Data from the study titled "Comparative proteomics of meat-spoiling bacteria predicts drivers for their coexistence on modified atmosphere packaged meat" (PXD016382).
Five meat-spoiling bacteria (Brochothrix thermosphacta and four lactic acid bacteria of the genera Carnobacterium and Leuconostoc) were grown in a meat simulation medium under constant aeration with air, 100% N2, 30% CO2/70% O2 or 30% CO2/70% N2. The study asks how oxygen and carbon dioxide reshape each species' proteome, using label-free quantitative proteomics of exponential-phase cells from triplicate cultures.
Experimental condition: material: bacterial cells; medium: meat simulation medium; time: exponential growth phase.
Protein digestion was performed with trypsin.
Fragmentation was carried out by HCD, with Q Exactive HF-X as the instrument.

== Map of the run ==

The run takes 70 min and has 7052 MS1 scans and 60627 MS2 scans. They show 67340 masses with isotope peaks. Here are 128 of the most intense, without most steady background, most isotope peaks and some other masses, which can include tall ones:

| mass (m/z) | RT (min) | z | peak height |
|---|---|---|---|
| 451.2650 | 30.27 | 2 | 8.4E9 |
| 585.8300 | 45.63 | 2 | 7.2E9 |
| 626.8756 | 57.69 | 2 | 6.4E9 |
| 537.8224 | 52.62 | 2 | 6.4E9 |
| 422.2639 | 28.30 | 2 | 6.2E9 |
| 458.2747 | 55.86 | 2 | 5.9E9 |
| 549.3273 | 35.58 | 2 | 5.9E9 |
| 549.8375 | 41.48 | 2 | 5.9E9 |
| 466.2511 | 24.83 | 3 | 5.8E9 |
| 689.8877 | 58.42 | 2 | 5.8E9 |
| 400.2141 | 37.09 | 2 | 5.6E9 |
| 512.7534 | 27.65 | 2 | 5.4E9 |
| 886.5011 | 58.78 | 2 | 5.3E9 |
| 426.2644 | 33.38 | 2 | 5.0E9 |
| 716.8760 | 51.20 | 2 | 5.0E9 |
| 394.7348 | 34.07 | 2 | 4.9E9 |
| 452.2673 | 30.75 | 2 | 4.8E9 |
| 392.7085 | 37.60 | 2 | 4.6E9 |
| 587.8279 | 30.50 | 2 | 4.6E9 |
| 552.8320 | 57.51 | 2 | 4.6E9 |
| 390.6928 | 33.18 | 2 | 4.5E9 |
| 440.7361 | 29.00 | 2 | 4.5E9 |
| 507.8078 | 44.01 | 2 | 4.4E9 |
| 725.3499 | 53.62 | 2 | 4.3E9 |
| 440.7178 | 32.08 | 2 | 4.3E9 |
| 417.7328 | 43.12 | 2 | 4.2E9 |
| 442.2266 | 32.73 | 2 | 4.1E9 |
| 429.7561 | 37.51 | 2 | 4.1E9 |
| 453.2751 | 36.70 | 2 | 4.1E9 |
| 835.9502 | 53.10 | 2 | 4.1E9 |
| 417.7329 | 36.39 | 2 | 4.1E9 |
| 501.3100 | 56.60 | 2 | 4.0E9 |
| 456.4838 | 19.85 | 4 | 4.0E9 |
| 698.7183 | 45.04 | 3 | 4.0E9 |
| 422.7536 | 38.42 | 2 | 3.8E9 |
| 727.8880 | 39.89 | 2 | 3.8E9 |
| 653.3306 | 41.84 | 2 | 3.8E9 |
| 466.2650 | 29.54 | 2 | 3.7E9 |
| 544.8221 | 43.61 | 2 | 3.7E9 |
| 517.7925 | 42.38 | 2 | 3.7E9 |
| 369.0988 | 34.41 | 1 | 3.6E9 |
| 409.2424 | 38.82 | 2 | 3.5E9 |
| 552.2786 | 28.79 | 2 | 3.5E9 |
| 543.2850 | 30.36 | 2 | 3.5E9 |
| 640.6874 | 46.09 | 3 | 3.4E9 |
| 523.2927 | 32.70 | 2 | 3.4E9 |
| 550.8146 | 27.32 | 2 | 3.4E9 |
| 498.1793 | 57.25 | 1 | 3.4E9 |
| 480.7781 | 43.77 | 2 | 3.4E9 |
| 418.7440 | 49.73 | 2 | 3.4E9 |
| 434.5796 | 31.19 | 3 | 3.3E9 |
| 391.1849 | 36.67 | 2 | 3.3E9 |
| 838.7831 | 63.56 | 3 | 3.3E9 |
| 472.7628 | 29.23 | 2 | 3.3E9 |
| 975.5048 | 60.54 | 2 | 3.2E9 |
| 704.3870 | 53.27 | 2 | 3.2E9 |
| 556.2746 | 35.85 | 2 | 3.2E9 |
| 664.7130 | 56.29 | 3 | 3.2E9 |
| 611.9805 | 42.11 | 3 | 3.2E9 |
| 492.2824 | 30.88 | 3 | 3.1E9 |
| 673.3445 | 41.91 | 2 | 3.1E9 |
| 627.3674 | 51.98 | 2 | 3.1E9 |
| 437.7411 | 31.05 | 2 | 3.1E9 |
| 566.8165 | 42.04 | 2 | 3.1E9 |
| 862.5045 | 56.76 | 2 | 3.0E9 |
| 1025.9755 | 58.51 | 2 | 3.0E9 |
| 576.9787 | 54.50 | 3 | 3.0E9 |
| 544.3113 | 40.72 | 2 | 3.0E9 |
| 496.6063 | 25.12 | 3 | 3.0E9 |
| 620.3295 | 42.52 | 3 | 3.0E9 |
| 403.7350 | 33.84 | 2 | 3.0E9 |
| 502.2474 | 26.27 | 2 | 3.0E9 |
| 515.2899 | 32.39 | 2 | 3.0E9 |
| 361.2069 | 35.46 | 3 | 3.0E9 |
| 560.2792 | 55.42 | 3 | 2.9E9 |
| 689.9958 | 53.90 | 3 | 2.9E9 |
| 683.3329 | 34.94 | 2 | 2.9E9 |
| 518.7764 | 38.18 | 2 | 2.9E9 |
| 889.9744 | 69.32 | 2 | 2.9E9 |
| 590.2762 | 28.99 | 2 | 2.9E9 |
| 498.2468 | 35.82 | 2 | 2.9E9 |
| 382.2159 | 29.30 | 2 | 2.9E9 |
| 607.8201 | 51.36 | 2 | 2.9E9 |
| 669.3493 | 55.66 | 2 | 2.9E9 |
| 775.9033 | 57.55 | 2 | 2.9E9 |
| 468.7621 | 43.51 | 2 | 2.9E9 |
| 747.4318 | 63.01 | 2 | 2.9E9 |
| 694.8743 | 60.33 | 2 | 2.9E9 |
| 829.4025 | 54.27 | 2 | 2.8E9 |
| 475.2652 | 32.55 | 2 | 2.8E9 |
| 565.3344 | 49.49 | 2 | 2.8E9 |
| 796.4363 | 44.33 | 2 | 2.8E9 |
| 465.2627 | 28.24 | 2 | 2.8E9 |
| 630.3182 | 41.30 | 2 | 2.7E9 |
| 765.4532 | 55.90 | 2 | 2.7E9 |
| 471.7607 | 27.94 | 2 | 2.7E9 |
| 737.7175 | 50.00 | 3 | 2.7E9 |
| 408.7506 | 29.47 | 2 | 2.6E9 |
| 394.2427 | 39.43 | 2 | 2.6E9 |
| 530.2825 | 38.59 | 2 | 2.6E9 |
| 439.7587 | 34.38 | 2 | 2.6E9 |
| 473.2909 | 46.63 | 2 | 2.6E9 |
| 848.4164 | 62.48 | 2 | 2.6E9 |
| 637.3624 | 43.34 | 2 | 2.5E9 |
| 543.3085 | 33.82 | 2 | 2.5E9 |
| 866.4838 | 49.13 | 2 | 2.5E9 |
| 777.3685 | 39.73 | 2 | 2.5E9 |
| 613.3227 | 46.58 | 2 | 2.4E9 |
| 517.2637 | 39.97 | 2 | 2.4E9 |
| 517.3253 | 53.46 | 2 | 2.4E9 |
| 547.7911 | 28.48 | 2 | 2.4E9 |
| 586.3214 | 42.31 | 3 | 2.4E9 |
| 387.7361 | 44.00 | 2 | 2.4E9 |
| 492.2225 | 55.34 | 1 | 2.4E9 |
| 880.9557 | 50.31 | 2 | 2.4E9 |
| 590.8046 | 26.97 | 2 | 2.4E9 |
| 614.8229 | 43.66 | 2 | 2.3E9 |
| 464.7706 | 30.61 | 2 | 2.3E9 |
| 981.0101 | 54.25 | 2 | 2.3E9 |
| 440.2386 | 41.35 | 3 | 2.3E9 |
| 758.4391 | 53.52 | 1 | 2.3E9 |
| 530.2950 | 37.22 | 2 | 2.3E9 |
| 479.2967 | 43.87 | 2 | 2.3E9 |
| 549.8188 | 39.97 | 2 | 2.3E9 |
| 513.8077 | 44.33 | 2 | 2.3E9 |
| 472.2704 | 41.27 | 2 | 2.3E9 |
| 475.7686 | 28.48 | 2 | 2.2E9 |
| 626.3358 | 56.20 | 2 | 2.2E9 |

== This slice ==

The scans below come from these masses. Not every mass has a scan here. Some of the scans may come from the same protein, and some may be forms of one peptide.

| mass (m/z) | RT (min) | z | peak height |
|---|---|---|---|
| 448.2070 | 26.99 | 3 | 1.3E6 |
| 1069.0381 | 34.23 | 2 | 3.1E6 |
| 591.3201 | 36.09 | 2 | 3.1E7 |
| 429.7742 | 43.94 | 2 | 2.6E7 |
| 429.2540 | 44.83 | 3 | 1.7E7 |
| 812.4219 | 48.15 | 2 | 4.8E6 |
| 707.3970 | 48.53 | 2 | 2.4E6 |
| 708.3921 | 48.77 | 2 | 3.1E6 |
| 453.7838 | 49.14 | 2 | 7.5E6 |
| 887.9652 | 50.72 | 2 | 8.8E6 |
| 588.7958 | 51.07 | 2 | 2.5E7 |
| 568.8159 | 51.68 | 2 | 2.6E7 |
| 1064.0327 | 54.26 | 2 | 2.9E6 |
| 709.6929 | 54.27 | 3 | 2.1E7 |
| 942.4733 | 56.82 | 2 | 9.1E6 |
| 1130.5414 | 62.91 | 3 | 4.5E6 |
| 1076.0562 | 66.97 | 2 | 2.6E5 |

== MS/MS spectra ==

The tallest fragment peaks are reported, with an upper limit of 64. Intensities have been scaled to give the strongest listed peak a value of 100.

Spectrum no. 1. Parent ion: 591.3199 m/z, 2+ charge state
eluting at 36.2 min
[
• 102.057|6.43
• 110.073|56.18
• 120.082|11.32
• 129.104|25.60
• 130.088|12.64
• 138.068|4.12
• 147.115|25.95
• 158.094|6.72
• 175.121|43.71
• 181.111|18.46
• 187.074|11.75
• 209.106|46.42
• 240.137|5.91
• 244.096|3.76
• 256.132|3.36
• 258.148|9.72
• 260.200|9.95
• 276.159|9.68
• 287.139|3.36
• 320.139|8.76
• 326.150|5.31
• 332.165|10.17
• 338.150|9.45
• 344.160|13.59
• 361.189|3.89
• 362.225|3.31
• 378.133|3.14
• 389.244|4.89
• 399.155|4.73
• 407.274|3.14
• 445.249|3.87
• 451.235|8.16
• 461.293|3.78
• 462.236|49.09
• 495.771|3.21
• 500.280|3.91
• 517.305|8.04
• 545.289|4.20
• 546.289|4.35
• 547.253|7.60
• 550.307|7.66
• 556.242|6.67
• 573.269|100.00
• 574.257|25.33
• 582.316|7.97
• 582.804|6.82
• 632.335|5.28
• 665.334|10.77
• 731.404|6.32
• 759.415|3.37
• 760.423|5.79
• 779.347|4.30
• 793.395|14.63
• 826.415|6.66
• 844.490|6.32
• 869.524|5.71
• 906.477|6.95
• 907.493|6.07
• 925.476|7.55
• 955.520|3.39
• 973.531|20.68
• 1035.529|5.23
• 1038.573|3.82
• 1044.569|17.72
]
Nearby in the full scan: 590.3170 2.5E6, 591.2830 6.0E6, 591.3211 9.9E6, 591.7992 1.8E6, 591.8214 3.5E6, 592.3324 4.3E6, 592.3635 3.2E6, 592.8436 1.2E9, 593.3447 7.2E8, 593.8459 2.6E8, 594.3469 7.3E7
ID: HAEIVDQLEK
ID confidence: 0.99
Matched peaks: y1 (147.115) | y2 (276.159) | y3 (389.244) | y4 (517.305) | y5 (632.335) | y6 (731.404) | y7 (844.490) | y8 (973.531) | y9 (1044.569) | b2 (209.106) | b3 (338.150) | b4 (451.235) | b5 (550.307) | b6 (665.334) | b7 (793.395) | b8 (906.477) | b9 (1035.529) | y1-H2O (129.104) | y1-NH3 (130.088) | y2-H2O (258.148) | y4-NH3 (500.280) | y8-H2O (955.520) | b3-H2O (320.139) | a2 (181.111) | precursor-H2O++ (582.316) | precursor-NH3++ (582.804) | int(DQ) (244.096) | immonium E (102.057) | immonium H (110.073)

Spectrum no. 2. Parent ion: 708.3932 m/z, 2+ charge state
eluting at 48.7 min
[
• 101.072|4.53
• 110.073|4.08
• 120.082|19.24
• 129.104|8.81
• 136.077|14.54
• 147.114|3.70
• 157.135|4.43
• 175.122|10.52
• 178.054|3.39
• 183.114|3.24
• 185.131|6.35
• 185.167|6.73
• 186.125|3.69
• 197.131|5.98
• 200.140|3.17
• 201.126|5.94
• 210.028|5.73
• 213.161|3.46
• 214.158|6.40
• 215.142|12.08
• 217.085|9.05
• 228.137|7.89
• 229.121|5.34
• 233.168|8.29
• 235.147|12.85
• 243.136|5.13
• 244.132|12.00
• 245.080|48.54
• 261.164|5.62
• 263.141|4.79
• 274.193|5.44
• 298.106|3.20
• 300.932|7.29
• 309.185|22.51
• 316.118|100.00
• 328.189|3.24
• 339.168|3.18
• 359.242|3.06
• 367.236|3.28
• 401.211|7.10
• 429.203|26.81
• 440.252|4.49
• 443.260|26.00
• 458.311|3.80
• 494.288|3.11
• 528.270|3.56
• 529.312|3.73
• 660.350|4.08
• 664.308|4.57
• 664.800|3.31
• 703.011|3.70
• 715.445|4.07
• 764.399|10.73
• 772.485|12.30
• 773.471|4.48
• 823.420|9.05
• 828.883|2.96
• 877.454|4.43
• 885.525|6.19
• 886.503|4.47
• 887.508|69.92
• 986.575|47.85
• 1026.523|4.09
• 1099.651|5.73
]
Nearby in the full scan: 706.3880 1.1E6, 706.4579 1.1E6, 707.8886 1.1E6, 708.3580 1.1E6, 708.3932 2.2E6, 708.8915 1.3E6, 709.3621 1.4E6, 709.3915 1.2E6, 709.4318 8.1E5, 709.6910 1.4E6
ID: DEALVN(deam)GSAVVLAR with an M+1 precursor
ID confidence: 0.90
Matched peaks: y1 (175.122) | y3 (359.242) | y4 (458.311) | y7 (715.445) | y8 (772.485) | y9 (887.508) | y10 (986.575) | y11 (1099.651) | b2 (245.080) | b3 (316.118) | b4 (429.203) | b5 (528.270) | b3-H2O (298.106) | a2 (217.085) | int(AL-CO) (157.135) | int(AL) (185.131) | int(LV-CO) (185.167) | int(LV) (213.161) | int(LVN(deam)) (328.189)

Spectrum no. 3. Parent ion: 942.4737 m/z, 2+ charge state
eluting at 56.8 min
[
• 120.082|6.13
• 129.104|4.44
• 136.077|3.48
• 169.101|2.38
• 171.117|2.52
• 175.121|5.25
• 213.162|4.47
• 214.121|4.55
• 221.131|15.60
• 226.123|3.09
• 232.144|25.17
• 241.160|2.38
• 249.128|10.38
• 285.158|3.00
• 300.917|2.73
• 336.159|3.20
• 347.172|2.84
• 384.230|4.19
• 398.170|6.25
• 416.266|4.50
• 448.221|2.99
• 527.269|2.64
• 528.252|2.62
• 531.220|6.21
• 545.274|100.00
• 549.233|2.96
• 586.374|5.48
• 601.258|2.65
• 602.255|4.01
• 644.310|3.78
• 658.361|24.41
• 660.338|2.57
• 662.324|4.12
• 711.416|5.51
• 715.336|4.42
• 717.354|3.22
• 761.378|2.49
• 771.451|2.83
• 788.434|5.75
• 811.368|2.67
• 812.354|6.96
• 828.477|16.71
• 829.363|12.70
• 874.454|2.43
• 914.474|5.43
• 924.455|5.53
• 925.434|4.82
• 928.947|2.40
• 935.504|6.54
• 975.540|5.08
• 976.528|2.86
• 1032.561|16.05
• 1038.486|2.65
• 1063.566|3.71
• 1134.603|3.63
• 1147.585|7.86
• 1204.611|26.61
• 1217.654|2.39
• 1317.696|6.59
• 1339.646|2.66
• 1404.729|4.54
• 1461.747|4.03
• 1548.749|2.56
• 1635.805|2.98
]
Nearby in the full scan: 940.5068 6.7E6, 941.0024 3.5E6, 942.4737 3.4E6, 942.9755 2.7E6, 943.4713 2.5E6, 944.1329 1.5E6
ID: TFSSGSLGDGFGIIPTDGR
ID confidence: 0.99
Matched peaks: y1 (175.121) | y2 (232.144) | y3 (347.172) | y4 (448.221) | y5 (545.274) | y6 (658.361) | y7 (771.451) | y9 (975.540) | y10 (1032.561) | y11 (1147.585) | y12 (1204.611) | y13 (1317.696) | y14 (1404.729) | y15 (1461.747) | y17 (1635.805) | b2 (249.128) | b3 (336.159) | y5-H2O (527.269) | y5-NH3 (528.252) | b6-H2O (549.233) | b7-H2O (662.324) | a2 (221.131) | int(LG) (171.117) | immonium F (120.082)
Probable co-eluting peptide: TPM(ox)M(ox)WDIAHEVGQNAGKDDEWGMAQFSDGIALGR [z=4] - y4 (416.266) | y6 (586.374) | y8 (788.434) | y9 (935.504) | y10 (1063.566) | y11 (1134.603)

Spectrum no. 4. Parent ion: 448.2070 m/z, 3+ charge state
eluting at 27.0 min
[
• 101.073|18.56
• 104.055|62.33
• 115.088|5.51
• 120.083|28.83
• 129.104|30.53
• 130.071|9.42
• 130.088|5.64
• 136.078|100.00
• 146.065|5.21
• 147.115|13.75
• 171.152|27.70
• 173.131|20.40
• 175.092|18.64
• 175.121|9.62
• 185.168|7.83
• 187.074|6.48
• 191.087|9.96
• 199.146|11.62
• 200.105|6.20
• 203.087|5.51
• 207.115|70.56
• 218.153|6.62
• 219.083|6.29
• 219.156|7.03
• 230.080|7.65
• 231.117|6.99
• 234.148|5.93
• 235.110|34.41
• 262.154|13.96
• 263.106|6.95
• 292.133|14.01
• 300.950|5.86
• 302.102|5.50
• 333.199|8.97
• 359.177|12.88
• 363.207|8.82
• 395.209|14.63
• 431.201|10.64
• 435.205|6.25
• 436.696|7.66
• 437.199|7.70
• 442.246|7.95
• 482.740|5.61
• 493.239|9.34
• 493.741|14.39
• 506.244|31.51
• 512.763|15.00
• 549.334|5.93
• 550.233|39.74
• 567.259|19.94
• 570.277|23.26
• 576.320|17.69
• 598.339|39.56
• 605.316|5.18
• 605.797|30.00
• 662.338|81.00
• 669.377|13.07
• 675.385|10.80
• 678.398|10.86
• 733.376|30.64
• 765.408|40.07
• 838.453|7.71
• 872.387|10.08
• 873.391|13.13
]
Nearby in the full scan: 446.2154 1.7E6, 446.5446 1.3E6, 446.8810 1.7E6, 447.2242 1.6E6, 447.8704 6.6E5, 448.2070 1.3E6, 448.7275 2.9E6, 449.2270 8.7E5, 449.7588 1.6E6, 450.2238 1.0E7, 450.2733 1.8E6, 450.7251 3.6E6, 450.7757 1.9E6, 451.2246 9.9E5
ID: no peptide assigned

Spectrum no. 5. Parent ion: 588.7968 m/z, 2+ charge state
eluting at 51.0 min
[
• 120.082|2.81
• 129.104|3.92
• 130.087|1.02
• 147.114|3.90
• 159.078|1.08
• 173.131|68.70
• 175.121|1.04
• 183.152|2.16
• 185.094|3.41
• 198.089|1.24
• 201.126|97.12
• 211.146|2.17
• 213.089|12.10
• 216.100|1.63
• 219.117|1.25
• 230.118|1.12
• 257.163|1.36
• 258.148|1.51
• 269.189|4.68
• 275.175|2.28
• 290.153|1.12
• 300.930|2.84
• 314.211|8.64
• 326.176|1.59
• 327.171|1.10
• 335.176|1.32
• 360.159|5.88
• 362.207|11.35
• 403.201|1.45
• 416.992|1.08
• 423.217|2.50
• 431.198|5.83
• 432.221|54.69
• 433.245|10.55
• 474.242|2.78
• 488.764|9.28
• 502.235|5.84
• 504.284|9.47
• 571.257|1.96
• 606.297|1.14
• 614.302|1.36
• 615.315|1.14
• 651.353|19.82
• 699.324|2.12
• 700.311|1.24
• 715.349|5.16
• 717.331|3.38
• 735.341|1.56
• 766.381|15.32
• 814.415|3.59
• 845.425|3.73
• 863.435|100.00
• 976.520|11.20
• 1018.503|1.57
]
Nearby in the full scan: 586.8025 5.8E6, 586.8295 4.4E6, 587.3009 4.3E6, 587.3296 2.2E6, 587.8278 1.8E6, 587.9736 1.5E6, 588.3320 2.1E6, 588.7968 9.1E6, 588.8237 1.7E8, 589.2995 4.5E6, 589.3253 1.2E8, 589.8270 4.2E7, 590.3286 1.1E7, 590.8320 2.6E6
ID: GTGFVTYFER
ID confidence: 0.90
Matched peaks: y1 (175.121) | y4 (614.302) | y5 (715.349) | y6 (814.415) | y8 (1018.503) | b2 (159.078) | b3 (216.100) | b3-H2O (198.089) | immonium F (120.082)
Probable co-eluting peptide: SLLPDFAASQK [z=2] - y1 (147.114) | b2 (201.126) | y2 (275.175) | b3 (314.211) | y3 (362.207) | y4 (433.245) | y5 (504.284) | y6 (651.353) | y7 (766.381) | y8 (863.435) | y9 (976.520)

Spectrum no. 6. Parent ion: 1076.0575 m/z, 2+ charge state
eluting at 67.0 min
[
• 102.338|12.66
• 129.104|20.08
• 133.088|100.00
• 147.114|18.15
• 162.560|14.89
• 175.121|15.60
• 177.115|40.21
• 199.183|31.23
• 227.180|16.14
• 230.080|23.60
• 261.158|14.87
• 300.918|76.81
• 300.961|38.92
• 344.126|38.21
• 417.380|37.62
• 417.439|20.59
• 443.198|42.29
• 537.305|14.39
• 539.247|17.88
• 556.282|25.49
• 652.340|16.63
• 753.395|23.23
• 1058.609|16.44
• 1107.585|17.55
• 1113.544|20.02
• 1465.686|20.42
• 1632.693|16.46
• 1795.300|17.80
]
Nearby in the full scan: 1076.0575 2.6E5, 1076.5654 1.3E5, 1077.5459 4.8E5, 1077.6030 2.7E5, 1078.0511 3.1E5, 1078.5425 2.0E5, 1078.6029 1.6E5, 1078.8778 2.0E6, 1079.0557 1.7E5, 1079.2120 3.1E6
ID: DNNVLIQQIM(ox)NVTDYLNK
ID confidence: 0.90
Matched peaks: y1 (147.114) | y2 (261.158) | y4 (537.305) | y5 (652.340) | y6 (753.395) | y9 (1113.544) | b2 (230.080) | b3 (344.126) | b4 (443.198) | b5 (556.282) | y1-H2O (129.104) | y12-NH3 (1465.686) | b5-NH3 (539.247)

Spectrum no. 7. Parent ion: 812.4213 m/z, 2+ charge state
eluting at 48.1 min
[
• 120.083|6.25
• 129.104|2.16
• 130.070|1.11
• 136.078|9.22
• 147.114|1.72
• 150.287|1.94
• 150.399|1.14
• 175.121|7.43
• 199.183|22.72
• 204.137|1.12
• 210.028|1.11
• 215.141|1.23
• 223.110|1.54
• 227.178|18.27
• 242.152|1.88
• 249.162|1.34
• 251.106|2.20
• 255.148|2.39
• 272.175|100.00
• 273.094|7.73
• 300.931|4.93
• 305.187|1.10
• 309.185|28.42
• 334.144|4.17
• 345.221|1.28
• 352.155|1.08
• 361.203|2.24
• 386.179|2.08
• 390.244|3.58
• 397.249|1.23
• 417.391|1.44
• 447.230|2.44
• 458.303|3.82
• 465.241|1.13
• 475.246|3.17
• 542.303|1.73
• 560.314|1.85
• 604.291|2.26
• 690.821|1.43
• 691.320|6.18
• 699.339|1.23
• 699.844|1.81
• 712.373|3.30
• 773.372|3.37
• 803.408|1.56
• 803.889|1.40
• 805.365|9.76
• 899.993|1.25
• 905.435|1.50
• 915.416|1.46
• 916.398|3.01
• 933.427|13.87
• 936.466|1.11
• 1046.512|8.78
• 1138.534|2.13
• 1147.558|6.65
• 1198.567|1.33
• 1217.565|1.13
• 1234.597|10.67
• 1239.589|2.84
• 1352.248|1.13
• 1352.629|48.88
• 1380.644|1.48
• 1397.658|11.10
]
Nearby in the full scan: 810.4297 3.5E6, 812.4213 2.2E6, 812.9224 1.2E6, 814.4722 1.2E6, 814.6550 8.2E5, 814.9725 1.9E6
ID: LIYSTLQNSENWR
ID confidence: 0.99
Matched peaks: y1 (175.121) | y2 (361.203) | y3 (475.246) | y4 (604.291) | y5 (691.320) | y6 (805.365) | y7 (933.427) | y8 (1046.512) | y9 (1147.558) | y10 (1234.597) | y11 (1397.658) | y11++ (699.339) | b2 (227.178) | b3 (390.244) | y7-H2O (915.416) | y7-NH3 (916.398) | y10-NH3 (1217.565) | y11-NH3 (1380.644) | y11-NH3++ (690.821) | b5-H2O (560.314) | a2 (199.183) | precursor-H2O++ (803.408) | int(YST-H2O) (334.144) | int(YST) (352.155) | int(IYST) (465.241) | immonium Y (136.078) | y11++ 13C (699.844)

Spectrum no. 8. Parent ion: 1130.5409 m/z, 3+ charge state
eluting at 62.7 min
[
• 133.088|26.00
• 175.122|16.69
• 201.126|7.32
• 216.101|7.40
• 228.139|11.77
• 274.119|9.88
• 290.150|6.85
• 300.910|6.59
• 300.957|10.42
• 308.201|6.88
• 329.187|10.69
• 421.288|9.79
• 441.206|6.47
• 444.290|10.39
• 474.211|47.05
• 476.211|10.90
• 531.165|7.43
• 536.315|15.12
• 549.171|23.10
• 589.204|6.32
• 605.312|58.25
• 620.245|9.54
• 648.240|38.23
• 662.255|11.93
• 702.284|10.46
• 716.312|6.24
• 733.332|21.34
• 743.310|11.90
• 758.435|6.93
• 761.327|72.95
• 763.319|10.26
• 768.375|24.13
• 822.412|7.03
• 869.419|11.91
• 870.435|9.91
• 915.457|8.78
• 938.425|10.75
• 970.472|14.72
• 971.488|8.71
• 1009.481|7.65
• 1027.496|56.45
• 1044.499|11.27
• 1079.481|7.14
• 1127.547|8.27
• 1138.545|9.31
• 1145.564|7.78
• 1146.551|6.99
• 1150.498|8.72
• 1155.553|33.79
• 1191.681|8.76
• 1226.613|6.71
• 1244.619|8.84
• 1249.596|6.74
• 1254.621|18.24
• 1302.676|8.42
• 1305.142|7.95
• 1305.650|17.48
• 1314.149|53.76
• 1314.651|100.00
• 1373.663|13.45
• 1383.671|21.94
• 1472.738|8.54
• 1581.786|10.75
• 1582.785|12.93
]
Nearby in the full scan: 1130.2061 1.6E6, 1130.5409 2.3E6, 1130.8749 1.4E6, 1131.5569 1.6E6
ID: not identified

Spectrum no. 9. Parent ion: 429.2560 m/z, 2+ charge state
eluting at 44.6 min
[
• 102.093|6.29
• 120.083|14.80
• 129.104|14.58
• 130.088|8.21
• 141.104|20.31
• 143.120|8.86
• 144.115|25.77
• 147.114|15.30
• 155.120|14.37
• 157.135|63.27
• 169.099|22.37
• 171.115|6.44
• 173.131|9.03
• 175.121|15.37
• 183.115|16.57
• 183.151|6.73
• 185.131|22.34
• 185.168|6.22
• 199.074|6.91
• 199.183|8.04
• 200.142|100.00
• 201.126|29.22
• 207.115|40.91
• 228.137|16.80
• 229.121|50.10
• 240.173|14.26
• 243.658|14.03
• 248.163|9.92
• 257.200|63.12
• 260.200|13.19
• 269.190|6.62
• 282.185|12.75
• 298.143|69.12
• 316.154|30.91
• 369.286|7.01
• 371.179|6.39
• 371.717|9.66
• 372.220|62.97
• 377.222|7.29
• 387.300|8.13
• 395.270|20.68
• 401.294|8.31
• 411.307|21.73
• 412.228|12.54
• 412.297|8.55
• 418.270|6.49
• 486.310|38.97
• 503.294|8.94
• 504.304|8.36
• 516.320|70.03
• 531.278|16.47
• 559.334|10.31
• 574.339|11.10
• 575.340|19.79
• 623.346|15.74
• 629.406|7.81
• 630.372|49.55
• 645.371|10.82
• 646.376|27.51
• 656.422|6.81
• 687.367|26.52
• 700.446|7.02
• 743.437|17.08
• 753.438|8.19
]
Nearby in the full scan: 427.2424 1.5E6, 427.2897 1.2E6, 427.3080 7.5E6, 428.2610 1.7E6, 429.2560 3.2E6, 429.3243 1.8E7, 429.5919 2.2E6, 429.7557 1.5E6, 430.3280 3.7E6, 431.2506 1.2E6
ID: NIAMPALK
ID confidence: 0.99
Matched peaks: y1 (147.114) | y2 (260.200) | y5 (559.334) | y6 (630.372) | b2 (228.137) | y1-H2O (129.104) | y1-NH3 (130.088) | a2 (200.142)

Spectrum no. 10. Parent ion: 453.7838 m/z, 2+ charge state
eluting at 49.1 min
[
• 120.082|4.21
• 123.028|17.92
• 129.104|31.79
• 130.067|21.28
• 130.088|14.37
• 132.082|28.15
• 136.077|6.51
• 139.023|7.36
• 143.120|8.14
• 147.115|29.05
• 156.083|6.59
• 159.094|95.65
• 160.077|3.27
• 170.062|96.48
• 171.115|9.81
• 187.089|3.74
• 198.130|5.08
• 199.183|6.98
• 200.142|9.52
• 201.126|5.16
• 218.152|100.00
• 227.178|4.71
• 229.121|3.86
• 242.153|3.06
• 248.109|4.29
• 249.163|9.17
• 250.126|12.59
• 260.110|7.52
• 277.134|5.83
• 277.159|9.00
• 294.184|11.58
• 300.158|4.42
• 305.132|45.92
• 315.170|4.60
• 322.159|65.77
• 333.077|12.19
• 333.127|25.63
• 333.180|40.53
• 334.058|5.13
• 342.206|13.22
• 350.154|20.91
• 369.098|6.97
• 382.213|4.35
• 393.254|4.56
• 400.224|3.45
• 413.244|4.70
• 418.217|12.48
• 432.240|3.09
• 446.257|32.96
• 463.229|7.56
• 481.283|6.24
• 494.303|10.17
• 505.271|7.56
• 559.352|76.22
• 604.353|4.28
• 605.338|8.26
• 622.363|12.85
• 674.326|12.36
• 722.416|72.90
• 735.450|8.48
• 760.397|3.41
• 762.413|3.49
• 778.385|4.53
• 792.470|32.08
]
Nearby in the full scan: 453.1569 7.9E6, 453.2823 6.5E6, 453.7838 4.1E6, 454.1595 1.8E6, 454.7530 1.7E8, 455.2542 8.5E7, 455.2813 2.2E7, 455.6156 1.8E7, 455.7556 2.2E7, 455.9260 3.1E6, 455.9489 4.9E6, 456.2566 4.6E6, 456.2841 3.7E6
ID: LGIQTVFK with an M+1 precursor
ID confidence: 0.90
Matched peaks: y1 (147.115) | y2 (294.184) | y3 (393.254) | y4 (494.303) | y5 (622.363) | y6 (735.450) | y7 (792.470) | b2 (171.115) | y1-H2O (129.104) | y1-NH3 (130.088) | y2-NH3 (277.159) | y5-H2O (604.353) | y5-NH3 (605.338) | a2 (143.120) | immonium F (120.082)

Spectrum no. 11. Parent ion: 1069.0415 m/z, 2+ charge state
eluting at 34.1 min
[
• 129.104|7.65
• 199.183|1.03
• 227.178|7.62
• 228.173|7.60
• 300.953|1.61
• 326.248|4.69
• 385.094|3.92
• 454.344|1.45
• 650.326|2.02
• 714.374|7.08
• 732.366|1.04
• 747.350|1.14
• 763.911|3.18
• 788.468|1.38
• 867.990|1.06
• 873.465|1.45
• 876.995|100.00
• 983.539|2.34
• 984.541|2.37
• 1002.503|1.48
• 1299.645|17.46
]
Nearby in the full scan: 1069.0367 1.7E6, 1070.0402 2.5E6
ID: no reliable match

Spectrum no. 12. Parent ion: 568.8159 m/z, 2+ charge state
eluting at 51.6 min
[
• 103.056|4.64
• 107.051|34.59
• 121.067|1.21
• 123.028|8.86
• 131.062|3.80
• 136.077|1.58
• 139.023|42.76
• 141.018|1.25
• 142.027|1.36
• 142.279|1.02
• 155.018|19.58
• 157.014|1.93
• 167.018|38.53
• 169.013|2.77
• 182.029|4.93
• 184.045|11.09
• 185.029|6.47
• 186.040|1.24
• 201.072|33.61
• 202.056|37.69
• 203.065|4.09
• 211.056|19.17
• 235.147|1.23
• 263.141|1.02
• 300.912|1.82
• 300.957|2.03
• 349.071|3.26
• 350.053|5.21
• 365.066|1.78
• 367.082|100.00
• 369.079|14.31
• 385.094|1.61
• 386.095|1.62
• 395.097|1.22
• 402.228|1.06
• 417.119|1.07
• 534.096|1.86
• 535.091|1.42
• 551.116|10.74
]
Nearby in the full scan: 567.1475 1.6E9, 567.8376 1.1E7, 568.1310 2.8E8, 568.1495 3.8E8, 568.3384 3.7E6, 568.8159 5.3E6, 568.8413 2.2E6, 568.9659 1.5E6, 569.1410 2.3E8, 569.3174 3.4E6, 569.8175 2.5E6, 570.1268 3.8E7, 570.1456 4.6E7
ID: VYAPFDGIVR
ID confidence: 0.60
Not ruled out: something else 0.40
Matched peaks: y7++ (402.228) | b2 (263.141) | a2 (235.147) | immonium Y (136.077)

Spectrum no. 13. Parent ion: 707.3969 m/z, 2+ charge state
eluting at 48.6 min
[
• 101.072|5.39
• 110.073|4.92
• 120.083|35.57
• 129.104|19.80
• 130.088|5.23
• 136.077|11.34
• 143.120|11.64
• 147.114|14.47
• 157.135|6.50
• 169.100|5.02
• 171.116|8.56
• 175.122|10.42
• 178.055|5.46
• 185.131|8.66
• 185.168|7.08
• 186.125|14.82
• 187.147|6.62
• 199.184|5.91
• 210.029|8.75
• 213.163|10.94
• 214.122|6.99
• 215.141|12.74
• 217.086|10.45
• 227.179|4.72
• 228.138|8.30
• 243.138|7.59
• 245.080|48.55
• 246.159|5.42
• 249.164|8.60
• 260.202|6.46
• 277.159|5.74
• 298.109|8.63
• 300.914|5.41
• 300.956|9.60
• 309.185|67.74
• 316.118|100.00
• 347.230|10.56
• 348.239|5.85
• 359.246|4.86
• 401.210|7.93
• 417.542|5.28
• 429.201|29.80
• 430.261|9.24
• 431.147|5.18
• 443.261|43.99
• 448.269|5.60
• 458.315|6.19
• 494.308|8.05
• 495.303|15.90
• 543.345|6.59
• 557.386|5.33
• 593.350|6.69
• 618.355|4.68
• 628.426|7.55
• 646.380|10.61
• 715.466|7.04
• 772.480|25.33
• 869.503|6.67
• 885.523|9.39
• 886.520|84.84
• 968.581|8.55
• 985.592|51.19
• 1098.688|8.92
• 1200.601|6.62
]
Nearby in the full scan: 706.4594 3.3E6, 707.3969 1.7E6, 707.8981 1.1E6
ID: DEALVNGSAVVLAR
ID confidence: 0.99
Matched peaks: y1 (175.122) | y2 (246.159) | y3 (359.246) | y4 (458.315) | y5 (557.386) | y6 (628.426) | y7 (715.466) | y8 (772.480) | y9 (886.520) | y10 (985.592) | y11 (1098.688) | b2 (245.080) | b3 (316.118) | b4 (429.201) | y9-NH3 (869.503) | y10-NH3 (968.581) | b3-H2O (298.109) | a2 (217.086) | a4 (401.210) | int(AV-CO) (143.120) | int(AL-CO) (157.135) | int(AV) (171.116) | int(AL) (185.131) | int(LV-CO) (185.168) | int(VN-CO) (186.125) | int(LV) (213.163) | int(VN) (214.122)

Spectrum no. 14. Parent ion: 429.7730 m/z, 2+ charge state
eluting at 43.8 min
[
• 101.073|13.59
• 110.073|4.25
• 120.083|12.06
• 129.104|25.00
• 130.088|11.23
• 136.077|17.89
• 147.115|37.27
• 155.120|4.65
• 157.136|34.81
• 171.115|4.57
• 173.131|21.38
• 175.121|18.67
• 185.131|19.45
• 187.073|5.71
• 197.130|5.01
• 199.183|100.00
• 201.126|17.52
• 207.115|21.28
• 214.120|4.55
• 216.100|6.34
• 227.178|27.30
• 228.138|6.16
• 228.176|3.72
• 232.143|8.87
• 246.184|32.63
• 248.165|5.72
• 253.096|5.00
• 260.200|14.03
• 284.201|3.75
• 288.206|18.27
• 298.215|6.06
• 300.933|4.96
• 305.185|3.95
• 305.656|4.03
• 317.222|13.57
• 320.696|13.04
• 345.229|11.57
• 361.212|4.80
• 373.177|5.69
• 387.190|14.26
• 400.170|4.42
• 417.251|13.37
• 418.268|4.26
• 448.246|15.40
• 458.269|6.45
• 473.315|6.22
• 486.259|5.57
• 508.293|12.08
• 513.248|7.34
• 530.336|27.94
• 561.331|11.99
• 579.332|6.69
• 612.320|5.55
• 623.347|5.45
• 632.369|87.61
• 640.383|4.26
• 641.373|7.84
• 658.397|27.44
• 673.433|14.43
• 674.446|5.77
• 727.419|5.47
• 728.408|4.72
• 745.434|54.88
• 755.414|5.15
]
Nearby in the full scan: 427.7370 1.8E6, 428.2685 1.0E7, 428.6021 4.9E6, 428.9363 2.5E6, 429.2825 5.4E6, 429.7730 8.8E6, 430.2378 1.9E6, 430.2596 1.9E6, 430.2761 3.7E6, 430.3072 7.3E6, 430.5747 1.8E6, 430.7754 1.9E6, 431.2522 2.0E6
ID: LIALSDVK
ID confidence: 0.99
Matched peaks: y1 (147.115) | y2 (246.184) | y3 (361.212) | y4 (448.246) | y5 (561.331) | y6 (632.369) | b2 (227.178) | b3 (298.215) | y1-H2O (129.104) | y1-NH3 (130.088) | a2 (199.183) | int(IA-CO) (157.136) | int(LS-CO) (173.131) | int(IA) (185.131) | int(LS) (201.126) | int(ALSD) (387.190)
Probable co-eluting peptide: LFHDVPAYIGR [z=3] - y1 (175.121) | y2 (232.143) | y3 (345.229) | y4 (508.293) | y5 (579.332) | b5 (612.320)

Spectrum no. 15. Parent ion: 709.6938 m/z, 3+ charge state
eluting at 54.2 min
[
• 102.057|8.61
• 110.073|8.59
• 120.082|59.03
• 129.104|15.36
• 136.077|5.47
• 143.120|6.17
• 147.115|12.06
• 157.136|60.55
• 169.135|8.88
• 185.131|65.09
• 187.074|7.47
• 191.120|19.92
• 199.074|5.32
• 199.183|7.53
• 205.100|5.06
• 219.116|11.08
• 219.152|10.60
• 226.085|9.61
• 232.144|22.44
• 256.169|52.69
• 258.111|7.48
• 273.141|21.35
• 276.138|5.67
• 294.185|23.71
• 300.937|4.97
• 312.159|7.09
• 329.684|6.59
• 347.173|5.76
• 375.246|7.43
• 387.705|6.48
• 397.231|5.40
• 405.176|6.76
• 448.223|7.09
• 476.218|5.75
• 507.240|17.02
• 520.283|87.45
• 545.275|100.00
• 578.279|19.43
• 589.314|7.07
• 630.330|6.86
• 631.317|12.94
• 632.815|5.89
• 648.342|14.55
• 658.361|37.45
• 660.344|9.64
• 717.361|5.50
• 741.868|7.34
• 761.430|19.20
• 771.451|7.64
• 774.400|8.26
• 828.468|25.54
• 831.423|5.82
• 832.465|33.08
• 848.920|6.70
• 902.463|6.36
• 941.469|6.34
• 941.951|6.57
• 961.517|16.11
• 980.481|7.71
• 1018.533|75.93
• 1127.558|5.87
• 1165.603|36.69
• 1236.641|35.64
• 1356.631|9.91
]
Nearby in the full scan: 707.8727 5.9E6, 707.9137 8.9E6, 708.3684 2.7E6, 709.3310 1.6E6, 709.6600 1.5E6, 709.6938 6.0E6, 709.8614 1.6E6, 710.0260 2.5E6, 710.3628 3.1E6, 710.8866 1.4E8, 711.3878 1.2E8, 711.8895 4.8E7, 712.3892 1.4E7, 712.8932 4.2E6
Relative to scan 3, the neutral mass is about 243.13 Da heavier. Shared peaks include that scan's y2, y3, y4, y5, y6 and y7.
ID: DKTFSSGSLGDGFGIIPTDGR
ID confidence: 0.90
Matched peaks: y2 (232.144) | y3 (347.173) | y4 (448.223) | y5 (545.275) | y5++ (273.141) | y6 (658.361) | y6++ (329.684) | y7 (771.451) | y8 (828.468) | b10 (980.481) | b14 (1356.631) | b17-H2O++ (831.423) | immonium F (120.082)

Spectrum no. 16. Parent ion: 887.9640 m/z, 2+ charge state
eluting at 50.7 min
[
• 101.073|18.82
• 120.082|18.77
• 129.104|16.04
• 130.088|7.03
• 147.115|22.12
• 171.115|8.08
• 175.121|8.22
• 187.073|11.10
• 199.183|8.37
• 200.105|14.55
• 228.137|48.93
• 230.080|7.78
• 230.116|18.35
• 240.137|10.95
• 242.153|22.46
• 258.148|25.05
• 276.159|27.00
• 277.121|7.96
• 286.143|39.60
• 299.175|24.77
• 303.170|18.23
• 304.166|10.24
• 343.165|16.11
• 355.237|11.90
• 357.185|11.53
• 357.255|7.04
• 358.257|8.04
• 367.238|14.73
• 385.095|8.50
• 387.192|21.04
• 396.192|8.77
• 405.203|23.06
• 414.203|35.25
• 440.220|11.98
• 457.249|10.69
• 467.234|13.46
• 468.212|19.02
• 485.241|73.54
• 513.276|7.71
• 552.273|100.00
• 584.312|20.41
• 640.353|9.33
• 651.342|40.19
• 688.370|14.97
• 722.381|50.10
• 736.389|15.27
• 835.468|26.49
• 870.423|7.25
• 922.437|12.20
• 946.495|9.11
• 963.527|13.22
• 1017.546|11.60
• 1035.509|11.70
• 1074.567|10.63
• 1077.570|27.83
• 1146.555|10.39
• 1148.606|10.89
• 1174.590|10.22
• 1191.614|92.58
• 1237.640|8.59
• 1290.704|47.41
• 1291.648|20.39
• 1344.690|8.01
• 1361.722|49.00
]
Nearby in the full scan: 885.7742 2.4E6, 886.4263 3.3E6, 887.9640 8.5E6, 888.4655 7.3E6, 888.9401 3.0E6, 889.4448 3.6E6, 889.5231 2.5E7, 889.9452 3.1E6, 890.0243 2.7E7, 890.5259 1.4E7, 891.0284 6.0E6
ID: ADVQAVNNQLAVFEEK
ID confidence: 0.99
Matched peaks: y1 (147.115) | y2 (276.159) | y3 (405.203) | y4 (552.273) | y5 (651.342) | y6 (722.381) | y7 (835.468) | y8 (963.527) | y9 (1077.570) | y10 (1191.614) | y12 (1361.722) | b2 (187.073) | b3 (286.143) | b4 (414.203) | b5 (485.241) | b6 (584.312) | y1-H2O (129.104) | y1-NH3 (130.088) | y3-H2O (387.192) | y8-NH3 (946.495) | y10-NH3 (1174.590) | y12-NH3 (1344.690) | y13-H2O++ (736.389) | b4-H2O (396.192) | b5-H2O (467.234) | b5-NH3 (468.212) | a3 (258.148) | a5 (457.249) | int(AV) (171.115) | int(QA) (200.105) | int(VQ) (228.137) | int(QL) (242.153) | int(FE) (277.121) | int(VQA) (299.175) | int(DVQ) (343.165) | immonium Q (101.073) | immonium F (120.082)

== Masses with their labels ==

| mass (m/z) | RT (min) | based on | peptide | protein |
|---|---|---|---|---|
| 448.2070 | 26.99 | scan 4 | unassigned | - |
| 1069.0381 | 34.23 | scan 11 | unassigned | - |
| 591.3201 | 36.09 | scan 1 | HAEIVDQLEK | Glycoside-pentoside-hexuronide (GPH):cation symporter (A0ABS7V395) |
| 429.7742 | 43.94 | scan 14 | LIALSDVK | Glycoside-pentoside-hexuronide (GPH):cation symporter (A0ABS7V395) |
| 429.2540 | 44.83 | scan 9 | NIAMPALK | Uncharacterized protein (A0ABS7V425) |
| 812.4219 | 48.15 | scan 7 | LIYSTLQNSENWR | Uncharacterized protein (A0ABS7V425) |
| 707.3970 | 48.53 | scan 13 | DEALVNGSAVVLAR | Uncharacterized protein (A0ABS7V425) |
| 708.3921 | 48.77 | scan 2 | DEALVN(deam)GSAVVLAR with an M+1 precursor | Uncharacterized protein (A0ABS7V425) |
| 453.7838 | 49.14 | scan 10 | LGIQTVFK with an M+1 precursor | Uncharacterized protein (A0ABS7V425) |
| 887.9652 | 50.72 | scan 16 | ADVQAVNNQLAVFEEK | Uncharacterized protein (A0ABS7V425) |
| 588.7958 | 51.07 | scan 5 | GTGFVTYFER | Glycoside-pentoside-hexuronide (GPH):cation symporter (A0ABS7V395) |
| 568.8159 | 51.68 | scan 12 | VYAPFDGIVR (uncertain) | Glycoside-pentoside-hexuronide (GPH):cation symporter (A0ABS7V395), if the peptide is right |
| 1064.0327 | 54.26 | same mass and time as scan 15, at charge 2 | DKTFSSGSLGDGFGIIPTDGR | Glycoside-pentoside-hexuronide (GPH):cation symporter (A0ABS7V395) |
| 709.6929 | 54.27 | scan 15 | DKTFSSGSLGDGFGIIPTDGR | Glycoside-pentoside-hexuronide (GPH):cation symporter (A0ABS7V395) |
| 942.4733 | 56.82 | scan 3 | TFSSGSLGDGFGIIPTDGR | Glycoside-pentoside-hexuronide (GPH):cation symporter (A0ABS7V395) |
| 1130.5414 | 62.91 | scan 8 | unassigned | - |
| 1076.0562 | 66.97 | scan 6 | DNNVLIQQIM(ox)NVTDYLNK | Uncharacterized protein (A0ABS7V425) |

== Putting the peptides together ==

- Scans 1, 3, 5, 14 and 15: 5 peptides of Glycoside-pentoside-hexuronide (GPH):cation symporter (KIJ07_03285, A0ABS7V395). These scans cover residues 457-466, 501-529 and 571-580 of its 642 residues. Scan 12 may belong here too.
- Scans 2, 6, 7, 9, 10, 13 and 16: 6 peptides of Uncharacterized protein (KIJ07_06575, A0ABS7V425). These scans cover residues 21-38, 107-128, 139-146, 183-195 and 229-244 of its 244 residues.